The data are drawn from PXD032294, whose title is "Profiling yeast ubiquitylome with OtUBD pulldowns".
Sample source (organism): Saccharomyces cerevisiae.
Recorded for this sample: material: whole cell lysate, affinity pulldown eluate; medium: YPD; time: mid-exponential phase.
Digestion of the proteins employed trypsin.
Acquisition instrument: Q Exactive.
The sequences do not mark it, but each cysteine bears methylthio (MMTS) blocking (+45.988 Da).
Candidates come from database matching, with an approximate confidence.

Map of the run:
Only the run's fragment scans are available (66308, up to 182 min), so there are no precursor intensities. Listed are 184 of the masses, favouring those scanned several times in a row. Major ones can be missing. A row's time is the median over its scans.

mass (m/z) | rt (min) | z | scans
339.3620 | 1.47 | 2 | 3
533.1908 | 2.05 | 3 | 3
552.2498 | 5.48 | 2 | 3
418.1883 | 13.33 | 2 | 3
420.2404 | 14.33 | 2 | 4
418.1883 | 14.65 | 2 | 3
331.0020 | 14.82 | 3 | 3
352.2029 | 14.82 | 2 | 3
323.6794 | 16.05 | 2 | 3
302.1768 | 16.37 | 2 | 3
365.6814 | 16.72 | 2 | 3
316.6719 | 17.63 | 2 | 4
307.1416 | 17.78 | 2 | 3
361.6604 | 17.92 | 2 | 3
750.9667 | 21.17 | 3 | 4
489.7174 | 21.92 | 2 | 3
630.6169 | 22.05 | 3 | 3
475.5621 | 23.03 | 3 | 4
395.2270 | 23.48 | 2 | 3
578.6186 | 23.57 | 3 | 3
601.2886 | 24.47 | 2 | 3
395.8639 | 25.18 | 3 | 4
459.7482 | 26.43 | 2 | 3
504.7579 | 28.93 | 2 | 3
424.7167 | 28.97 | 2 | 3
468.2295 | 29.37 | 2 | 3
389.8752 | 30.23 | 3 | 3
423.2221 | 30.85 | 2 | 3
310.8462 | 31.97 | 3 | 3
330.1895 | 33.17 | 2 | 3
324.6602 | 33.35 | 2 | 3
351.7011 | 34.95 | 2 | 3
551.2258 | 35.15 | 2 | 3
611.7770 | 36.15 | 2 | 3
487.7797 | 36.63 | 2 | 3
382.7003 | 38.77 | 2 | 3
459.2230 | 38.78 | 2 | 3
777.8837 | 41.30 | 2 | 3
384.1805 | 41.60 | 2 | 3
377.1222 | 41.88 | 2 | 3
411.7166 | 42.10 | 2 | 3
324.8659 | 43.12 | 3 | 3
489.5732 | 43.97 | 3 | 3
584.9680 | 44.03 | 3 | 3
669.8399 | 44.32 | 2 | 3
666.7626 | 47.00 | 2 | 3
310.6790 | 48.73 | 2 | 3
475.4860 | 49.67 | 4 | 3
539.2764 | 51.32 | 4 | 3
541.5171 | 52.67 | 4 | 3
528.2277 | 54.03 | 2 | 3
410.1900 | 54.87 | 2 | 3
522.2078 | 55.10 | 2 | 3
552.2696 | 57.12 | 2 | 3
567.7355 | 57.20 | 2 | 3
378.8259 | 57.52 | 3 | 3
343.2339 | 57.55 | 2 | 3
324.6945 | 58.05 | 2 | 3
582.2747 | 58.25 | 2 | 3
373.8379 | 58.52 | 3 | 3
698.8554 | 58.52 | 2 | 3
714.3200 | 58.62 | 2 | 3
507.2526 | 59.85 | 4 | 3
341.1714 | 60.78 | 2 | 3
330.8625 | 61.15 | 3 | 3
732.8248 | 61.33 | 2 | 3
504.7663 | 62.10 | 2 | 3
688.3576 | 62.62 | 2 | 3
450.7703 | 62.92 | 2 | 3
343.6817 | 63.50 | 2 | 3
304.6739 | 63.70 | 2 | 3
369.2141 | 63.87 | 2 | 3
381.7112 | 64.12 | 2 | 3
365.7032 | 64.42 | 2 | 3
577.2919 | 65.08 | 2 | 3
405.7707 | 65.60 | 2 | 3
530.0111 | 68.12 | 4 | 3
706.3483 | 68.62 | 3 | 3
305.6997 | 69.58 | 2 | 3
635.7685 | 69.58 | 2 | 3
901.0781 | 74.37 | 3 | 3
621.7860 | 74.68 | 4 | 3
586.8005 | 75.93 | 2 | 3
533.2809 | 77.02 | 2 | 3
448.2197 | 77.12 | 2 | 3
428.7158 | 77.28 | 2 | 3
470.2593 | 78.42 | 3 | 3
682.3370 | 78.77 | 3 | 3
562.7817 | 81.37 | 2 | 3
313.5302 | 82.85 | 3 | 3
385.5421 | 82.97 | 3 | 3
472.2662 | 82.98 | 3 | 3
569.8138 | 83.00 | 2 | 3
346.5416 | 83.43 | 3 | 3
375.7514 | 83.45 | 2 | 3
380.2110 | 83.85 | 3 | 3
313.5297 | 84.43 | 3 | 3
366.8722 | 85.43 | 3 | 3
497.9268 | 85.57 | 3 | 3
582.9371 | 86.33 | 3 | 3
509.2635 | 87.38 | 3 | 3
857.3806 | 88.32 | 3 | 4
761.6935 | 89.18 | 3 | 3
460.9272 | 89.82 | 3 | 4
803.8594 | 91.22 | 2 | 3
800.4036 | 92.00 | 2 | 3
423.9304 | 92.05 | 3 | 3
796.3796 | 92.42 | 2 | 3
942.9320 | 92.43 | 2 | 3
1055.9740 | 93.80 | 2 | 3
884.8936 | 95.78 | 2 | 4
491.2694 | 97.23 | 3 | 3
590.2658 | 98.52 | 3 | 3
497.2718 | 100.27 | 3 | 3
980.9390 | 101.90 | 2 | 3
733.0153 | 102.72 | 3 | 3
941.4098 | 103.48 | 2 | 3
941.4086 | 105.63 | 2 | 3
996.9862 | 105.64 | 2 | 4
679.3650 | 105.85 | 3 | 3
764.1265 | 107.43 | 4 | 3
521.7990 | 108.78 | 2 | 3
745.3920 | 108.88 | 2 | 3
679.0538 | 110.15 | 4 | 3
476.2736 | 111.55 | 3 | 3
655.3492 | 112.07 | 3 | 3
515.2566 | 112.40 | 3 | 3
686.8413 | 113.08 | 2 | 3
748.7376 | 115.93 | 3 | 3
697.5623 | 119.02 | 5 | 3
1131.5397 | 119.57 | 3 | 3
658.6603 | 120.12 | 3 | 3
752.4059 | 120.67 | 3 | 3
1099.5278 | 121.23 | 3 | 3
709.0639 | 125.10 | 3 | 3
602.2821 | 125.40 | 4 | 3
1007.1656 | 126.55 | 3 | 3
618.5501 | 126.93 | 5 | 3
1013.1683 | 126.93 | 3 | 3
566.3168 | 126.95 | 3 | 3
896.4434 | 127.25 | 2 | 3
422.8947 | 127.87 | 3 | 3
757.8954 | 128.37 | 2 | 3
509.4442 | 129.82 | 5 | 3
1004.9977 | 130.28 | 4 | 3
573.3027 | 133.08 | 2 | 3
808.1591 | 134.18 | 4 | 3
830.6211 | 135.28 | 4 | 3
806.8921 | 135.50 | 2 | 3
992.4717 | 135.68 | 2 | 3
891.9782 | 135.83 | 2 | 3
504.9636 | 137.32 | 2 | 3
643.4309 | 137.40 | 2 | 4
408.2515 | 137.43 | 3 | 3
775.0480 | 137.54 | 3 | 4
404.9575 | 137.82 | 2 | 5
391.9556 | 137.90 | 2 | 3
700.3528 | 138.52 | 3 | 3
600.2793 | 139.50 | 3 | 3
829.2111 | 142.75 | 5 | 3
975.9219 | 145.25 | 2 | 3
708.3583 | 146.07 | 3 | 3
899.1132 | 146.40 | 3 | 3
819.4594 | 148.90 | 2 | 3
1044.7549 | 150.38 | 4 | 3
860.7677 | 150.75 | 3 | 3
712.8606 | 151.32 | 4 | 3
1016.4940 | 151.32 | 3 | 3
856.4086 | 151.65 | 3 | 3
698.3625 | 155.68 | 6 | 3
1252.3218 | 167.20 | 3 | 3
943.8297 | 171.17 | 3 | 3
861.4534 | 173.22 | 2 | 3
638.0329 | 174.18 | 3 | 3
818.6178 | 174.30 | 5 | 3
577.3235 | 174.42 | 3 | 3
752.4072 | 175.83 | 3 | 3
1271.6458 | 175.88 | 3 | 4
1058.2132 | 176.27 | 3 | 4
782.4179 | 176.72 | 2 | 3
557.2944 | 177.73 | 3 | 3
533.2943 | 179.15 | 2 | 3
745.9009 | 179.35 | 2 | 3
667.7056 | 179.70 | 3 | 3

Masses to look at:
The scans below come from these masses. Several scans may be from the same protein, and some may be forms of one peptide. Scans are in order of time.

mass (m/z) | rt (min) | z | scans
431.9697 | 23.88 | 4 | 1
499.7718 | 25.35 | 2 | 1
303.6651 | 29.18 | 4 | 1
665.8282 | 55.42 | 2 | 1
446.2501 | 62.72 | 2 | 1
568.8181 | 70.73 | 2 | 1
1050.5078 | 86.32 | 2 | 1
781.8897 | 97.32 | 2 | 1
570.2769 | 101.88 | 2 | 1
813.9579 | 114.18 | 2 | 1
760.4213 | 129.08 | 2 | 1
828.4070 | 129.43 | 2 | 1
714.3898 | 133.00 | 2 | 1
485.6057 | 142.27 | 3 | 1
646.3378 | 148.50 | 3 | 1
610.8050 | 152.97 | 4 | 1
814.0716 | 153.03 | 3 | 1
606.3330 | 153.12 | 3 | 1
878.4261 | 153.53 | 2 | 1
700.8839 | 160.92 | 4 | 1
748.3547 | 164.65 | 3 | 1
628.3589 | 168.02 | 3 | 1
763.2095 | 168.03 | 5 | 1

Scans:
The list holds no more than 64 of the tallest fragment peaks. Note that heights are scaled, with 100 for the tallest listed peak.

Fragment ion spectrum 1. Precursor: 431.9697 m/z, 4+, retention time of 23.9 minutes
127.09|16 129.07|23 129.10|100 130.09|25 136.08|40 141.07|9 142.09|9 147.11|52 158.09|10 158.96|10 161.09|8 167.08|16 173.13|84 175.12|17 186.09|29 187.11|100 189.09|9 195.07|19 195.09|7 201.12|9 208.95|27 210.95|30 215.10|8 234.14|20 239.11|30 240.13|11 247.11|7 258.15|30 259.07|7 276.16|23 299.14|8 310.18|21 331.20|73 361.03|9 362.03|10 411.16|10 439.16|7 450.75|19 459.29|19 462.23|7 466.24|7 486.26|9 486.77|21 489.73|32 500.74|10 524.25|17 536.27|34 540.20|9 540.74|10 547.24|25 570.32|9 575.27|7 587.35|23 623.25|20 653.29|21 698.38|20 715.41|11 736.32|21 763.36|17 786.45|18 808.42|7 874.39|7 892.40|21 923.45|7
Peak annotations:
147.11 y1+ +K
234.14 y2+ +S
331.20 y3+ +P
459.29 y4+ +K
587.35 y5+ +Q
715.41 y6+ +Q
786.45 y7+ +A
450.75 y8++ +N
486.26 y9++ +A
524.25 b5+
653.29 b6+ +E
129.10 y1-H2O+
130.09 y1-NH3+
570.32 y5-NH3+
698.38 y6-NH3+
736.32 b7-H2O+
411.16 int. THGD
439.16 int. HGDE
Best candidate: ITHGDETANAQQKPSK (very high, 99%)

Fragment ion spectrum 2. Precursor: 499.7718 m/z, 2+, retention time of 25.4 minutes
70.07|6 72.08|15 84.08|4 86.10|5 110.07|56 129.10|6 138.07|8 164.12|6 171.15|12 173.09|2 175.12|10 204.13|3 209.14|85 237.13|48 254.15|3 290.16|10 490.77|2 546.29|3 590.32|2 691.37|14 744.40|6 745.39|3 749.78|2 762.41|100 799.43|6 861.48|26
Peak annotations:
175.12 y1+ +R
590.32 y6+
691.37 y7+ +T
762.41 y8+ +A
861.48 y9+ +V
237.13 b2+ +HV
744.40 y8-H2O+
745.39 y8-NH3+
290.16 b3-H2O+
209.14 a2+
490.77 p-H2O++
173.09 int. AT
72.08 immonium V
110.07 immonium H
Best candidate: HVATASSVAR (very high, 99%)

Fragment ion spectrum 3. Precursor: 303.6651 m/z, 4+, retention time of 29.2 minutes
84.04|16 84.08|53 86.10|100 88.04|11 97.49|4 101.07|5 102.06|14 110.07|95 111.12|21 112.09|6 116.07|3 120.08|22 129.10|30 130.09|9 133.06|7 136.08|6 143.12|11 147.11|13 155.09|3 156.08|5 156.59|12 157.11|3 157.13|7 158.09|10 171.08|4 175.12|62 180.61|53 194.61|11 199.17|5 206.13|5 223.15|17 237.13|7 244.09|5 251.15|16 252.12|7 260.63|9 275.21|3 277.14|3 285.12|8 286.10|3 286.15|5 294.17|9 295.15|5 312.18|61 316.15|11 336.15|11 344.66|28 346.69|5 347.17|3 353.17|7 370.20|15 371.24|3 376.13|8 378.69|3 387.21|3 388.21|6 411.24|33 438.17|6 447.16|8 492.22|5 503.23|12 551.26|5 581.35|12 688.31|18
Peak annotations:
175.12 y1+ +R
312.18 y2+ +H
156.59 y2++
411.24 y3+ +V
206.13 y3++
581.35 y5+ +GI
251.15 b2+ +HL
388.21 b3+ +H
194.61 b3++
503.23 b4+ +D
252.12 b4++
316.15 b5++ +Q
688.31 b6+ +G
344.66 b6++
157.11 y1-H2O+
158.09 y1-NH3+
294.17 y2-H2O+
295.15 y2-NH3+
346.69 y6-NH3++
370.20 b3-H2O+
336.15 b6-NH3++
223.15 a2+
237.13 int. VH
244.09 int. DQ
438.17 int. HDQG
84.04 immonium Q-NH3
86.10 immonium L/I
88.04 immonium D
101.07 immonium Q
110.07 immonium H
112.09 immonium R-NH3
Best candidate: HLHDQGIVHR (very high, 99%)

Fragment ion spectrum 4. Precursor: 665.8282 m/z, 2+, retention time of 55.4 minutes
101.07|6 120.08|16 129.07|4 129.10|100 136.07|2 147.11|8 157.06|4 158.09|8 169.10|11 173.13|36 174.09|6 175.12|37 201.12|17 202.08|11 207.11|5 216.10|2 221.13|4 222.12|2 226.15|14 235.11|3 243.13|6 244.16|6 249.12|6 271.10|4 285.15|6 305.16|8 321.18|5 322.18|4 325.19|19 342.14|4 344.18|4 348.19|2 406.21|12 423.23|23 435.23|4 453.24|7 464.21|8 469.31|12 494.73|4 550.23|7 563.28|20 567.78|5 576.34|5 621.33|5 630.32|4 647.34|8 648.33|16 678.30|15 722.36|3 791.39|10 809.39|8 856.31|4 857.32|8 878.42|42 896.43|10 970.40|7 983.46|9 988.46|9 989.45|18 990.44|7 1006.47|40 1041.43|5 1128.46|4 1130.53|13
Peak annotations:
147.11 y1+ +K
321.18 y3+ +SS
722.36 y7+
809.39 y8+ +S
896.43 y9+ +S
983.46 y10+ +S
1130.53 y11+ +F
201.12 b2+ +TV
348.19 b3+ +F
129.10 y1-H2O+
791.39 y8-H2O+
878.42 y9-H2O+
678.30 b7-H2O+
173.13 a2+
120.08 immonium F
Best candidate: TVFSSSSSNISSK (very high, 99%)

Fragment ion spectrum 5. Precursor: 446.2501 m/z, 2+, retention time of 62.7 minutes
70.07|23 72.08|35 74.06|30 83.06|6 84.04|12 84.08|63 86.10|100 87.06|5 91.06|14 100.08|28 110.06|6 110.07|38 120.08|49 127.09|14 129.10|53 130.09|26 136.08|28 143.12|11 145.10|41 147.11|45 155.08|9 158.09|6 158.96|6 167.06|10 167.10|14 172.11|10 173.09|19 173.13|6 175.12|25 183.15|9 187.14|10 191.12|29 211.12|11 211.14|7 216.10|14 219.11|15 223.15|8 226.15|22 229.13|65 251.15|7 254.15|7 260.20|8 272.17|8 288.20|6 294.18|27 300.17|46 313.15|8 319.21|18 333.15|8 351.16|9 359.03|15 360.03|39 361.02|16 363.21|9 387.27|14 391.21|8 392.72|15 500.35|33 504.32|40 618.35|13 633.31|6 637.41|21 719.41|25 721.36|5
Peak annotations:
147.11 y1+ +K
294.18 y2+ +F
504.32 y4+ +PI
618.35 y5+ +N
719.41 y6+ +T
173.09 b2+ +AT
129.10 y1-H2O+
130.09 y1-NH3+
155.08 b2-H2O+
145.10 a2+
313.15 int. TNP
70.07 immonium P
74.06 immonium T
84.08 immonium K-NH3
86.10 immonium L/I
87.06 immonium N
120.08 immonium F
Best candidate: ATTNPIFK (very high, 99%)

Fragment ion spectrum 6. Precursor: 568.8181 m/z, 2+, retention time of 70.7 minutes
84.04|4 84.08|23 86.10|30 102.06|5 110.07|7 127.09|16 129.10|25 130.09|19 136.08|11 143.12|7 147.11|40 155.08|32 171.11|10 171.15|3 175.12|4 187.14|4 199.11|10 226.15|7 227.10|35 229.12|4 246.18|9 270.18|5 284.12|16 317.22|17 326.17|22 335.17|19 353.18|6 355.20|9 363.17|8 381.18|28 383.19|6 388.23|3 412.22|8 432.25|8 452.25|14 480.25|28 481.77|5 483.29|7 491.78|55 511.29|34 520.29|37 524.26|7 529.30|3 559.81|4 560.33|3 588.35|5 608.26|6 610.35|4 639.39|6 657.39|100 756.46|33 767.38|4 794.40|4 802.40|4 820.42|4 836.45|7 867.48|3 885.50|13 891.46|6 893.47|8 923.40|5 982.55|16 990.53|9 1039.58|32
Peak annotations:
147.11 y1+ +K
246.18 y2+ +V
317.22 y3+ +A
432.25 y4+ +D
657.39 y6+ +PK
756.46 y7+ +V
885.50 y8+ +E
982.55 y9+ +P
491.78 y9++
1039.58 y10+ +G
520.29 y10++
155.08 b2+ +PG
381.18 b4+ +PE
480.25 b5+ +V
820.42 b8+ +PKD
891.46 b9+ +A
990.53 b10+ +V
129.10 y1-H2O+
130.09 y1-NH3+
511.29 y10-H2O++
363.17 b4-H2O+
802.40 b8-H2O+
127.09 a2+
353.18 a4+
452.25 a5+
559.81 p-H2O++
143.12 int. AV-CO
171.11 int. AV
199.11 int. PE-CO
226.15 int. PK
227.10 int. PE
229.12 int. EV
284.12 int. GPE
326.17 int. PEV
383.19 int. GPEV
412.22 int. PKDA
84.04 immonium E-H2O
84.08 immonium K-NH3
102.06 immonium E
Best candidate: PGPEVPKDAVK (very high, 99%)

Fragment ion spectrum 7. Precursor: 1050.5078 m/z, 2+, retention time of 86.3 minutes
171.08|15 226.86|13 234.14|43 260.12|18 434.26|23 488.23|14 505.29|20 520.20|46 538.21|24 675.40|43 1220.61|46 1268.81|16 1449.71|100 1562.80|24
Peak annotations:
234.14 y2+ +SK
434.26 y4+ +TV
505.29 y5+ +A
675.40 y7+ +GL
1220.61 y12+
1449.71 y14+ +TQ
1562.80 y15+ +I
538.21 b5+
520.20 b5-H2O+
260.12 int. TSA
Best candidate: YDTSAITQNSNTEGLATVSK (high, 90%)

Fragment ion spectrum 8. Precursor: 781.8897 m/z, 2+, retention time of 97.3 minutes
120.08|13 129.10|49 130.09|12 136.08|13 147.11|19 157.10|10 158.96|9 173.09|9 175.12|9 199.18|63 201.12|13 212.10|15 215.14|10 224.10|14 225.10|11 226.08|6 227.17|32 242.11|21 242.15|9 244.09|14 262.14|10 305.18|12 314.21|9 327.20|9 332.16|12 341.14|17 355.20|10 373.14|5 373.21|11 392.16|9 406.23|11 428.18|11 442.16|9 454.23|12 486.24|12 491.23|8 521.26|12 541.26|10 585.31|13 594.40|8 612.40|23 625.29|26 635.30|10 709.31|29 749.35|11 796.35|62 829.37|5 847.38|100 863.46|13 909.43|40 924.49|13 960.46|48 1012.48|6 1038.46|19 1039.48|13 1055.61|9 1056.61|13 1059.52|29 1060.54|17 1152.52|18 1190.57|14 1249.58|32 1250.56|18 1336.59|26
Peak annotations:
147.11 y1+ +K
305.18 y3+ +AS
406.23 y4+ +T
521.26 y5+ +D
635.30 y6+ +N
847.38 y8+ +PD
960.46 y9+ +L
1059.52 y10+ +V
1190.57 y11+ +M
173.09 b2+ +AT
373.21 b4+ +SL
129.10 y1-H2O+
130.09 y1-NH3+
829.37 y8-H2O+
242.11 b3-H2O+
355.20 b4-H2O+
486.24 b5-H2O+
585.31 b6-H2O+
332.16 int. SLM
442.16 int. PDND
Best candidate: ATSLMVLPDNDTASK (very high, 99%)

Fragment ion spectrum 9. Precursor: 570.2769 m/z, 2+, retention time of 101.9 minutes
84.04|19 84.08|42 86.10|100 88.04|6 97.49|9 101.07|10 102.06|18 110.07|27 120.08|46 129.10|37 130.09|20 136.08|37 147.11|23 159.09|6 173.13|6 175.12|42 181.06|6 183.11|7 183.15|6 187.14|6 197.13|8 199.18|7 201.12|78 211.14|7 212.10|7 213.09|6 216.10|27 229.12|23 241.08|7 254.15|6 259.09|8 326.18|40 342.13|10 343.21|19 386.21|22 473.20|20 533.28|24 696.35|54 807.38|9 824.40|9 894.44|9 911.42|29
Peak annotations:
175.12 y1+ +R
386.21 y3+ +PN
533.28 y4+ +F
696.35 y5+ +Y
824.40 y6+ +Q
911.42 y7+ +S
229.12 b2+ +DI
807.38 y6-NH3+
88.04 a1+
201.12 a2+
212.10 int. PN
216.10 int. SQ
84.04 immonium Q-NH3
86.10 immonium L/I
101.07 immonium Q
120.08 immonium F
136.08 immonium Y
Best candidate: DISQYFPNR (very high, 99%)

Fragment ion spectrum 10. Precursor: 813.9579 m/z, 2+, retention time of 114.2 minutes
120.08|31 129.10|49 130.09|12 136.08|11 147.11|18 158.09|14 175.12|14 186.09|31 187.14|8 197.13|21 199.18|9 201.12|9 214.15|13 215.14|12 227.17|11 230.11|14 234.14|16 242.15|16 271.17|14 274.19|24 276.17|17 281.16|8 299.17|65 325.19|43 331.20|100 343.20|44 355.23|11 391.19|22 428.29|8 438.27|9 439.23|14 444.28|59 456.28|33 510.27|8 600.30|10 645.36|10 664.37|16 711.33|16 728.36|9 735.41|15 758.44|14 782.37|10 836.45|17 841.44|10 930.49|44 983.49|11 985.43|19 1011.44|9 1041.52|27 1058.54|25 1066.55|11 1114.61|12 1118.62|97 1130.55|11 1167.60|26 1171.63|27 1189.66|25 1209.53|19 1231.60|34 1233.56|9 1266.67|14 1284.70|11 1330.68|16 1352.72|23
Peak annotations:
147.11 y1+ +K
234.14 y2+ +S
331.20 y3+ +P
444.28 y4+ +I
645.36 y6+ +SN
758.44 y7+ +L
930.49 y9+ +GD
1058.54 y10+ +Q
1171.63 y11+ +L
1284.70 y12+ +L
215.14 b2+ +LT
343.20 b3+ +Q
456.28 b4+ +L
129.10 y1-H2O+
130.09 y1-NH3+
1041.52 y10-NH3+
197.13 b2-H2O+
325.19 b3-H2O+
438.27 b4-H2O+
187.14 a2+
428.29 a4+
299.17 int. LQG
355.23 int. QLL
Best candidate: LTQLLQGDLSNIPSK (very high, 99%)

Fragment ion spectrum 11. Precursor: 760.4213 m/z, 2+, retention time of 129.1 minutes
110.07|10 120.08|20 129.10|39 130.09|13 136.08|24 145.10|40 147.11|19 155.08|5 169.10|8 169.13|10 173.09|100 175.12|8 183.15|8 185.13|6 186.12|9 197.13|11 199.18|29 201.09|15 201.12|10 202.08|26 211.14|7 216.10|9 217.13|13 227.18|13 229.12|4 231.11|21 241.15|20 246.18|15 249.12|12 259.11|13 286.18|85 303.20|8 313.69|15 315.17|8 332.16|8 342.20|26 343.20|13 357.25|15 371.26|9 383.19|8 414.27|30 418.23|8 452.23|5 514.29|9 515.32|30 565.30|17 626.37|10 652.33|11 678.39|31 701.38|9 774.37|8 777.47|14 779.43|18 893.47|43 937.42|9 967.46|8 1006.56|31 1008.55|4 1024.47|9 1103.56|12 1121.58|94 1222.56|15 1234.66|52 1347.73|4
Peak annotations:
147.11 y1+ +K
357.25 y3+ +PL
414.27 y4+ +G
515.32 y5+ +T
678.39 y6+ +Y
779.43 y7+ +T
893.47 y8+ +N
1006.56 y9+ +I
1121.58 y10+ +D
1234.66 y11+ +I
1347.73 y12+ +L
173.09 b2+ +TA
286.18 b3+ +L
514.29 b5+ +ID
129.10 y1-H2O+
130.09 y1-NH3+
1103.56 y10-H2O+
701.38 y13-NH3++
155.08 b2-H2O+
145.10 a2+
183.15 int. PL-CO
185.13 int. AL
199.18 int. LI-CO
201.12 int. ID-CO
211.14 int. PL
216.10 int. NT
227.18 int. LI
229.12 int. ID
342.20 int. LID
136.08 immonium Y
Best candidate: TALIDINTYTGPLK (very high, 99%)

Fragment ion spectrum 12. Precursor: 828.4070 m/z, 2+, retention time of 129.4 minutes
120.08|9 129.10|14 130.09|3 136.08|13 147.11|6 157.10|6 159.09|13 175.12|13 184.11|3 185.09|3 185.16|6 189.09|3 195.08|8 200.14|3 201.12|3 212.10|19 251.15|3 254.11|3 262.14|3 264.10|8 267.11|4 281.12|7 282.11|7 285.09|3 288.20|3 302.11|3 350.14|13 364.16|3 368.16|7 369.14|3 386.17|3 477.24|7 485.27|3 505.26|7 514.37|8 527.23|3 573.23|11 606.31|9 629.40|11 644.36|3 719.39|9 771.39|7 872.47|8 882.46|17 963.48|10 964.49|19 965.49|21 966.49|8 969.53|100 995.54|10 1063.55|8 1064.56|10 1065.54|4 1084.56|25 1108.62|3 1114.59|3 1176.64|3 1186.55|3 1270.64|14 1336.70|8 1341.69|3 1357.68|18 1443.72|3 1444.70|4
Peak annotations:
175.12 y1+ +R
288.20 y2+ +L
514.37 y4+ +LL
629.40 y5+ +D
969.53 y8+ +PQD
485.27 y8++
1084.56 y9+ +D
1270.64 y10+ +W
1357.68 y11+ +S
1444.70 y12+ +S
212.10 b2+ +NP
386.17 b4+ +SS
195.08 b2-NH3+
281.12 b3-H2O+
282.11 b3-NH3+
368.16 b4-H2O+
369.14 b4-NH3+
184.11 a2+
157.10 int. PS-CO
185.09 int. PS
302.11 int. WD
573.23 int. PSSWD
159.09 immonium W
Best candidate: NPSSWDPQDDLLLR (very high, 99%)

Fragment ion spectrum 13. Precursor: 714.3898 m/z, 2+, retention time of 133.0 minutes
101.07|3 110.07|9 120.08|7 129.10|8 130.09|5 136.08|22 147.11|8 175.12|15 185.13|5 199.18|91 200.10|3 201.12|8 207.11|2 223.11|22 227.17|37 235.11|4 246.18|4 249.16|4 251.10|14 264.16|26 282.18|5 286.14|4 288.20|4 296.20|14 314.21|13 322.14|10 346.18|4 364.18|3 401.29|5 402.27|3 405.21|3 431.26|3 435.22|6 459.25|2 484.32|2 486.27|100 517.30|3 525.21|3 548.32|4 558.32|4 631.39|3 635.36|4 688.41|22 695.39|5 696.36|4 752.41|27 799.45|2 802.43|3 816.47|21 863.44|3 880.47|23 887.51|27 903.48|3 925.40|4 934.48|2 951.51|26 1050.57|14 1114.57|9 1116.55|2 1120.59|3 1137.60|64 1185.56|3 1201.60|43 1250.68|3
Peak annotations:
175.12 y1+ +R
288.20 y2+ +I
401.29 y3+ +L
548.32 y4+ +M[+15.9949]
695.39 y5+ +F
752.41 y6+ +G
951.51 y8+ +AQ
1114.57 y9+ +Y
1201.60 y10+ +S
227.17 b2+ +II
314.21 b3+ +S
484.32 y4-CH4SO+
631.39 y5-CH4SO+
688.41 y6-CH4SO+
816.47 y7-CH4SO+
887.51 y8-CH4SO+
934.48 y8-NH3+
1050.57 y9-CH4SO+
1137.60 y10-CH4SO+
1250.68 y11-CH4SO+
296.20 b3-H2O+
199.18 a2+
200.10 int. AQ
201.12 int. IS
207.11 int. YA-CO
223.11 int. SY-CO
235.11 int. YA
251.10 int. SY
322.14 int. SYA
346.18 int. ISY-H2O
364.18 int. ISY
435.22 int. ISYA
101.07 immonium Q
120.08 immonium F
136.08 immonium Y
Best candidate: IISYAQGFM[+15.9949]LIR (very high, 99%)

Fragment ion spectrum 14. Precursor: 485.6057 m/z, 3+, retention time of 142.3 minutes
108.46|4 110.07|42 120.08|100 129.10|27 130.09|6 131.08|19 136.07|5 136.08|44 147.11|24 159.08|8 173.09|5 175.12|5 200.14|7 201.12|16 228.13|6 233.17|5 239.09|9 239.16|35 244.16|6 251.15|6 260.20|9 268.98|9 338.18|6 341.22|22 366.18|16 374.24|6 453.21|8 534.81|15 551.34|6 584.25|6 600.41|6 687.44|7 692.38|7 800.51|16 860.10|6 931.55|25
Peak annotations:
147.11 y1+ +K
260.20 y2+ +I
374.24 y3+ +N
244.16 y4++ +L
600.41 y5+ +L
687.44 y6+ +S
800.51 y7+ +L
931.55 y8+ +M
534.81 y9++ +H
692.38 y12++ +SDL
159.08 b2+ +AS
129.10 y1-H2O+
130.09 y1-NH3+
131.08 a2+
341.22 int. LLN
366.18 int. DLH
453.21 int. SDLH
110.07 immonium H
Best candidate: ASDLHMLSLLNIK (very high, 99%)

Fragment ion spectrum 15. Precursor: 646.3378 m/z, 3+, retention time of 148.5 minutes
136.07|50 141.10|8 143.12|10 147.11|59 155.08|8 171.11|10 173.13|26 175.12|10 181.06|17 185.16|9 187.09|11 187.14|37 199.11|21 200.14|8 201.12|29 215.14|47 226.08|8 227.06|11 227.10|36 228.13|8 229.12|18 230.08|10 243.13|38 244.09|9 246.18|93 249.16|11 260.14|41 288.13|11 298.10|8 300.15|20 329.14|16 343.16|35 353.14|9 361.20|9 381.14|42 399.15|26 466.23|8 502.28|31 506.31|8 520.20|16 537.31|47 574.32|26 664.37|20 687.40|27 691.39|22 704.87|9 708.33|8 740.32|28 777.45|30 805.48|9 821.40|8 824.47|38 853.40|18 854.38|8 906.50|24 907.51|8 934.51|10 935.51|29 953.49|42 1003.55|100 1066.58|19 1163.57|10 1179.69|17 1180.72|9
Peak annotations:
147.11 y1+ +K
246.18 y2+ +V
361.20 y3+ +D
574.32 y5+ +NV
687.40 y6+ +I
824.47 y7+ +H
953.49 y8+ +E
1066.58 y9+ +I
704.87 y12++ +NDL
244.09 b2+ +QD
935.51 y8-H2O+
226.08 b2-H2O+
227.06 b2-NH3+
298.10 b3-NH3+
399.15 b4-NH3+
740.32 b7-H2O+
853.40 b8-H2O+
854.38 b8-NH3+
329.14 int. NVD
343.16 int. LND
Best candidate: QDATLNDLIEHINVDVK (very high, 99%)

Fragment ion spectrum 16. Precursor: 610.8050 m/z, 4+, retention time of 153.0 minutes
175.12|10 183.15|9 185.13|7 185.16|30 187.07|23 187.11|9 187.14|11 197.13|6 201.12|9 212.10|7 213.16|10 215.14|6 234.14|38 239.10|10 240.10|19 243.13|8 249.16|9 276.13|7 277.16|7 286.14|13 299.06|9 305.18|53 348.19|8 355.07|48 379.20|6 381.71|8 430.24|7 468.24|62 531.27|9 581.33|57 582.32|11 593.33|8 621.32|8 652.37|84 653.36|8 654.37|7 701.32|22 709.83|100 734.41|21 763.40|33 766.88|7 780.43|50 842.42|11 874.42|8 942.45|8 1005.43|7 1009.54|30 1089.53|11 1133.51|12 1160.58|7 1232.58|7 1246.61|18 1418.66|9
Peak annotations:
234.14 y2+ +SK
305.18 y3+ +A
468.24 y4+ +Y
581.33 y5+ +L
652.37 y6+ +A
780.43 y7+ +Q
187.07 b2+ +DA
286.14 b3+ +V
942.45 b8+
1089.53 b9+ +F
1418.66 b12+ +VDD
709.83 b12++
763.40 y7-NH3+
381.71 y7-H2O++
701.32 b12-NH3++
185.13 int. AL
215.14 int. LE-CO
243.13 int. LE
249.16 int. LY-CO
276.13 int. QF
277.16 int. LY
348.19 int. ALY
Best candidate: DAVKDREQFVDDLEQALYASK (very high, 99%)

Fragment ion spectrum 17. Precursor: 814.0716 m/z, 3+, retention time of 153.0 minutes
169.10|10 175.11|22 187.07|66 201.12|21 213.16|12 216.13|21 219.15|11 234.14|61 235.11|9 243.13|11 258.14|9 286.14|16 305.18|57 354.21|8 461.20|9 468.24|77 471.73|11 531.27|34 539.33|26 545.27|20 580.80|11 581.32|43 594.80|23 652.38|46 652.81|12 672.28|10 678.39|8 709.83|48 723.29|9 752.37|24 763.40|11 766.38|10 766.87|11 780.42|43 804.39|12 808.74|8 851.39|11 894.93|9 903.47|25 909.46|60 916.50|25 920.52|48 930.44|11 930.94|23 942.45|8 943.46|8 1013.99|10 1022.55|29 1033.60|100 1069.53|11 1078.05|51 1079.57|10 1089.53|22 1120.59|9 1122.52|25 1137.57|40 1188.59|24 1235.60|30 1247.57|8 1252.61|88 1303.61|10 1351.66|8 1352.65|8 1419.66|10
The same neutral mass as scan 16, at another charge and at about the same time. Recurring here: scan 16's b9+, b12++, y2+, y3+, y4+, y5+, y6+ and y7+.
Peak annotations:
234.14 y2+ +SK
305.18 y3+ +A
468.24 y4+ +Y
581.32 y5+ +L
652.38 y6+ +A
780.42 y7+ +Q
909.46 y8+ +E
1022.55 y9+ +L
1137.57 y10+ +D
1252.61 y11+ +D
1351.66 y12+ +V
1013.99 y17++
1078.05 y18++ +K
187.07 b2+ +DA
286.14 b3+ +V
942.45 b8+
471.73 b8++
1089.53 b9+ +F
545.27 b9++
1188.59 b10+ +V
594.80 b10++
1303.61 b11+ +D
709.83 b12++ +D
766.38 b13++ +L
894.93 b15++ +EQ
930.44 b16++ +A
216.13 y2-H2O+
763.40 y7-NH3+
1235.60 y11-NH3+
1069.53 y18-NH3++
258.14 a3+
235.11 int. YA
243.13 int. LE
930.94 b16++ isotope
943.46 b8+ isotope
1352.65 y12+ isotope
Best candidate: DAVKDREQFVDDLEQALYASK (very high, 99%)

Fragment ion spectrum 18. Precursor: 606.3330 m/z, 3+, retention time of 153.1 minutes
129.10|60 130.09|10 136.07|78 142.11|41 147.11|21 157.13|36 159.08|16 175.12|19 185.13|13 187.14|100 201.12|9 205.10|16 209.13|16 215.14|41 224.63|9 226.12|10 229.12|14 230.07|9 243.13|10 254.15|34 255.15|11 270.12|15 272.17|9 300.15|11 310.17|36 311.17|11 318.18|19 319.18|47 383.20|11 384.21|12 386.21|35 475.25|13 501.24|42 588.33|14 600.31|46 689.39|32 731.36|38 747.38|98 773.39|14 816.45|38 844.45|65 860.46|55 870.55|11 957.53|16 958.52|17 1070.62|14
Peak annotations:
175.12 y1+ +R
386.21 y3+ +NP
501.24 y4+ +D
600.31 y5+ +V
747.38 y6+ +F
860.46 y7+ +L
731.36 b5+
844.45 b6+ +I
957.53 b7+ +L
1070.62 b8+ +L
255.15 y2-NH3+
816.45 a6+
226.12 int. PQ
230.07 int. DN
136.07 immonium Y
Best candidate: YWRPQILLFVDNPR (very high, 99%)

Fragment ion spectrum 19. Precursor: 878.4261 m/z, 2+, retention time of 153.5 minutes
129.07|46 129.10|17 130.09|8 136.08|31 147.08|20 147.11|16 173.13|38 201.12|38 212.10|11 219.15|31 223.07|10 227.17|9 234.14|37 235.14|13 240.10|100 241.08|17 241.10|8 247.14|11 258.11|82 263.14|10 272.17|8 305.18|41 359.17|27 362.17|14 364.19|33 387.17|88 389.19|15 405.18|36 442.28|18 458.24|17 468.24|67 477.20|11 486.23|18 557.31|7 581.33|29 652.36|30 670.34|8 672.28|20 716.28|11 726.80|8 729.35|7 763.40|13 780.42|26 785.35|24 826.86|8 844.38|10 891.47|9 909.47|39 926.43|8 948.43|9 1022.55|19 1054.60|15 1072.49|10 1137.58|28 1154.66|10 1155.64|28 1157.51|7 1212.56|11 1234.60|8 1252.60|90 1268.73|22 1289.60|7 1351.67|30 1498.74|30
Compared with scan 16, this peptide measures about 684.35 Da lighter. Recurring here: that scan's y2+, y3+, y4+, y5+, y6+ and y7+. Moved by the same mass: scan 16's b8+ to 258.11 (b2+ here), b9+ to 405.18 (b3+ here).
Peak annotations:
147.11 y1+ +K
234.14 y2+ +S
305.18 y3+ +A
468.24 y4+ +Y
581.33 y5+ +L
652.36 y6+ +A
780.42 y7+ +Q
909.47 y8+ +E
1022.55 y9+ +L
1137.58 y10+ +D
1252.60 y11+ +D
1351.67 y12+ +V
1498.74 y13+ +F
258.11 b2+ +EQ
405.18 b3+ +F
129.10 y1-H2O+
130.09 y1-NH3+
763.40 y7-NH3+
1234.60 y11-H2O+
240.10 b2-H2O+
241.08 b2-NH3+
387.17 b3-H2O+
486.23 b4-H2O+
716.28 b6-H2O+
1157.51 b10-H2O+
219.15 int. FV-CO
247.14 int. FV
362.17 int. FVD
477.20 int. FVDD
136.08 immonium Y
Best candidate: EQFVDDLEQALYASK (very high, 99%)

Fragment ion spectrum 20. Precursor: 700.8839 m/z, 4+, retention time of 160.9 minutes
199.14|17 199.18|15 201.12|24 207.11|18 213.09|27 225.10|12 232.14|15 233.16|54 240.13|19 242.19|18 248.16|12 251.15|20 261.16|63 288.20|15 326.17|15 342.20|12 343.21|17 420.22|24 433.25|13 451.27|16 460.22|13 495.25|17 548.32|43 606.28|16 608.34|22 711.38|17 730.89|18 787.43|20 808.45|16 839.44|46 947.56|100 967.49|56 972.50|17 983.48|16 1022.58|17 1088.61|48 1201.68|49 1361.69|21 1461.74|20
Peak annotations:
261.16 y2+ +NK
495.25 y4+ +SF
608.34 y5+ +L
808.45 y7+ +SL
1022.58 y9+ +TL
1361.69 y12+ +DSH
730.89 y13++ +V
787.43 y14++ +I
251.15 b2+ +IH
451.27 b4+ +SL
548.32 b5+ +P
711.38 b6+ +Y
839.44 b7+ +Q
420.22 b7++
967.49 b9+ +AG
433.25 b4-H2O+
201.12 int. SL
225.10 int. HS
460.22 int. PYQA
Best candidate: IHSLPYQAGLFIVDSHTLSLLSFNK (very high, 99%)

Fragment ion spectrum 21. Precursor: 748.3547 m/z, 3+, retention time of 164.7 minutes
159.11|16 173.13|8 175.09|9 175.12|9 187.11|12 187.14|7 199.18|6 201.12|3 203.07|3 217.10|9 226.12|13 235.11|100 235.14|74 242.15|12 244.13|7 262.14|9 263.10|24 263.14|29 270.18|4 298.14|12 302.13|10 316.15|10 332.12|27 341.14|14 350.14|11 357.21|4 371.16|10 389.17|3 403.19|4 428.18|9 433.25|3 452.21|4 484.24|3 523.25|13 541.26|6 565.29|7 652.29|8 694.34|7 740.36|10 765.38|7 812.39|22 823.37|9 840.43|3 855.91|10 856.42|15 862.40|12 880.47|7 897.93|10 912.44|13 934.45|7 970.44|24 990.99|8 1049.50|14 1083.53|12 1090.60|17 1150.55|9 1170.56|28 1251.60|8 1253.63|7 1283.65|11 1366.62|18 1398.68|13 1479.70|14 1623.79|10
Peak annotations:
262.14 y2+ +DK
523.25 y4+ +NF
652.29 y5+ +E
765.38 y6+ +L
912.44 y7+ +F
1049.50 y8+ +H
1150.55 y9+ +T
1251.60 y10+ +T
1366.62 y11+ +D
1479.70 y12+ +I
740.36 y12++
840.43 y14++ +SI
897.93 y15++ +D
990.99 y17++ +SV
263.10 b2+ +DF
350.14 b3+ +S
244.13 y2-H2O+
332.12 b3-H2O+
235.11 a2+
298.14 int. DSI-H2O
302.13 int. SVD
316.15 int. DSI
389.17 int. SVDS
Best candidate: DFSVDSIIDTTHFLENFDK (very high, 99%)

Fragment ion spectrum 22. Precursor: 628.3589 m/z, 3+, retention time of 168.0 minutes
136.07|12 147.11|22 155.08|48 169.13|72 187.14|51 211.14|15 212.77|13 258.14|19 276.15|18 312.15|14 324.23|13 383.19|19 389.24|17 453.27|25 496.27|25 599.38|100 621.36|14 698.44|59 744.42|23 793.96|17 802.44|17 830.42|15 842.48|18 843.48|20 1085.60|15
Peak annotations:
147.11 y1+ +K
276.15 y2+ +E
389.24 y3+ +L
599.38 y5+ +PL
698.44 y6+ +V
744.42 y13++
793.96 y14++ +V
842.48 y15++ +P
830.42 b9+
258.14 y2-H2O+
802.44 a9+
211.14 int. PL
324.23 int. PLL
453.27 int. PLLE
Best candidate: AGAPVDALINQIVPLLEK with a sodium ion in place of a proton (+21.982 Da); the site is not settled (high, 90%)

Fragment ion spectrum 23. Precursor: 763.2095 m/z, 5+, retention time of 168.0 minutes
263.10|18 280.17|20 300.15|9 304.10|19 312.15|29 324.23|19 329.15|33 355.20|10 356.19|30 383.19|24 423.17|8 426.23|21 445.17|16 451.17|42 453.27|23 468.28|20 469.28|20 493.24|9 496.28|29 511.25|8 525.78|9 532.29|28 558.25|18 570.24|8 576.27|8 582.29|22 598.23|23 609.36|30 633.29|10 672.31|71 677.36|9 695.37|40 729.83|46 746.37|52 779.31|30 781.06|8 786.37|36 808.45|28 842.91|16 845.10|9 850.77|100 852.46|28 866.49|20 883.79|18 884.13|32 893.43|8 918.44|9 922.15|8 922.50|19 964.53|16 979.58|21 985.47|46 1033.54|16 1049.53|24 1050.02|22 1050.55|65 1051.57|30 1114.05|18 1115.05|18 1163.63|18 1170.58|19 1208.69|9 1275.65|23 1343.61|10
Peak annotations:
532.29 y4+
1343.61 y12+
672.31 y12++
729.83 y13++ +D
786.37 y14++ +I
842.91 y15++ +I
985.47 y18++ +GDI
1049.53 y19++ +K
1114.05 y20++ +E
1170.58 y21++ +L
1275.65 y23++ +PL
850.77 y23+++
883.79 y24+++ +V
511.25 b6+
582.29 b7+ +A
695.37 b8+ +L
808.45 b9+ +I
922.50 b10+ +N
1050.55 b11+ +Q
1163.63 b12+ +I
493.24 b6-H2O+
677.36 b8-H2O+
1033.54 b11-NH3+
300.15 int. DAL
312.15 int. PVD
324.23 int. PLL
356.19 int. INQ
383.19 int. APVD
453.27 int. PLLE
496.28 int. PVDAL
609.36 int. PVDALI
884.13 y24+++ isotope
Best candidate: AGAPVDALINQIVPLLEKGDIIIDGGNSHFPDSNRR (high, 90%)

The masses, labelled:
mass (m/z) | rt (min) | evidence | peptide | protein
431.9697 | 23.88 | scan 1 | ITHGDETANAQQKPSK | DOT6
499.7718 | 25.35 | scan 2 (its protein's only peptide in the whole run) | HVATASSVAR | RGA1 (rests on one peptide)
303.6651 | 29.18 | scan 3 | HLHDQGIVHR | PSK2 (or a close relative)
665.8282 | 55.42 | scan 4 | TVFSSSSSNISSK | DOT6
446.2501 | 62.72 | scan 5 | ATTNPIFK | MYO4
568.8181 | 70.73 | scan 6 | PGPEVPKDAVK | GND1
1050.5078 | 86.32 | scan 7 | YDTSAITQNSNTEGLATVSK | MYO4
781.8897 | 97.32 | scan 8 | ATSLMVLPDNDTASK | PSK2
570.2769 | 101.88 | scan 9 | DISQYFPNR | DOT6
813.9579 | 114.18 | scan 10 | LTQLLQGDLSNIPSK | MYO4
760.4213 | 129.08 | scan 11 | TALIDINTYTGPLK | DOT6
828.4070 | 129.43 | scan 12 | NPSSWDPQDDLLLR | DOT6
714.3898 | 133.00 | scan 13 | IISYAQGFM[+15.9949]LIR | GND1 (or a close relative)
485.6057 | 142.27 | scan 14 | ASDLHMLSLLNIK | PSK2
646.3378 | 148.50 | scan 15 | QDATLNDLIEHINVDVK | OTU1
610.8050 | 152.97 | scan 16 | DAVKDREQFVDDLEQALYASK | GND1
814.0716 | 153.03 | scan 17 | DAVKDREQFVDDLEQALYASK | GND1
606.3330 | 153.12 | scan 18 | YWRPQILLFVDNPR | VHC1
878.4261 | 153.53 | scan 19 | EQFVDDLEQALYASK | GND1
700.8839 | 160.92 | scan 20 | IHSLPYQAGLFIVDSHTLSLLSFNK | PSK2
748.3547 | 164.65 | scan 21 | DFSVDSIIDTTHFLENFDK | PSK2
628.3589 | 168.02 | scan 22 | AGAPVDALINQIVPLLEK + a sodium ion in place of a proton (+21.982 Da) (site open) | GND1
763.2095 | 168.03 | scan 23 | AGAPVDALINQIVPLLEKGDIIIDGGNSHFPDSNRR | GND1

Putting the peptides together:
- Scans 1, 4, 9, 11 and 12: 5 peptides of Transcriptional regulatory protein DOT6 (DOT6, P40059). These scans cover residues 71-84, 96-104, 126-155 and 548-560 of its 670 residues.
- Scans 3, 8, 14, 20 and 21: 5 peptides of Serine/threonine-protein kinase PSK2 (PSK2, Q08217). These scans cover residues 154-168, 195-207, 408-426, 520-544 and 965-974 of its 1101 residues. 1 of the peptides could also come from a close relative.
- Scans 5, 7 and 10: 3 peptides of Myosin-4 (MYO4, P32492). These scans cover residues 596-603, 964-978 and 1445-1464 of its 1471 residues.
- Scans 6, 13, 16, 17, 19, 22 and 23: 6 peptides of 6-phosphogluconate dehydrogenase, decarboxylating 1 (GND1, P38720). These scans cover residues 76-111 and 303-342 of its 489 residues. 1 of the peptides could also come from a close relative.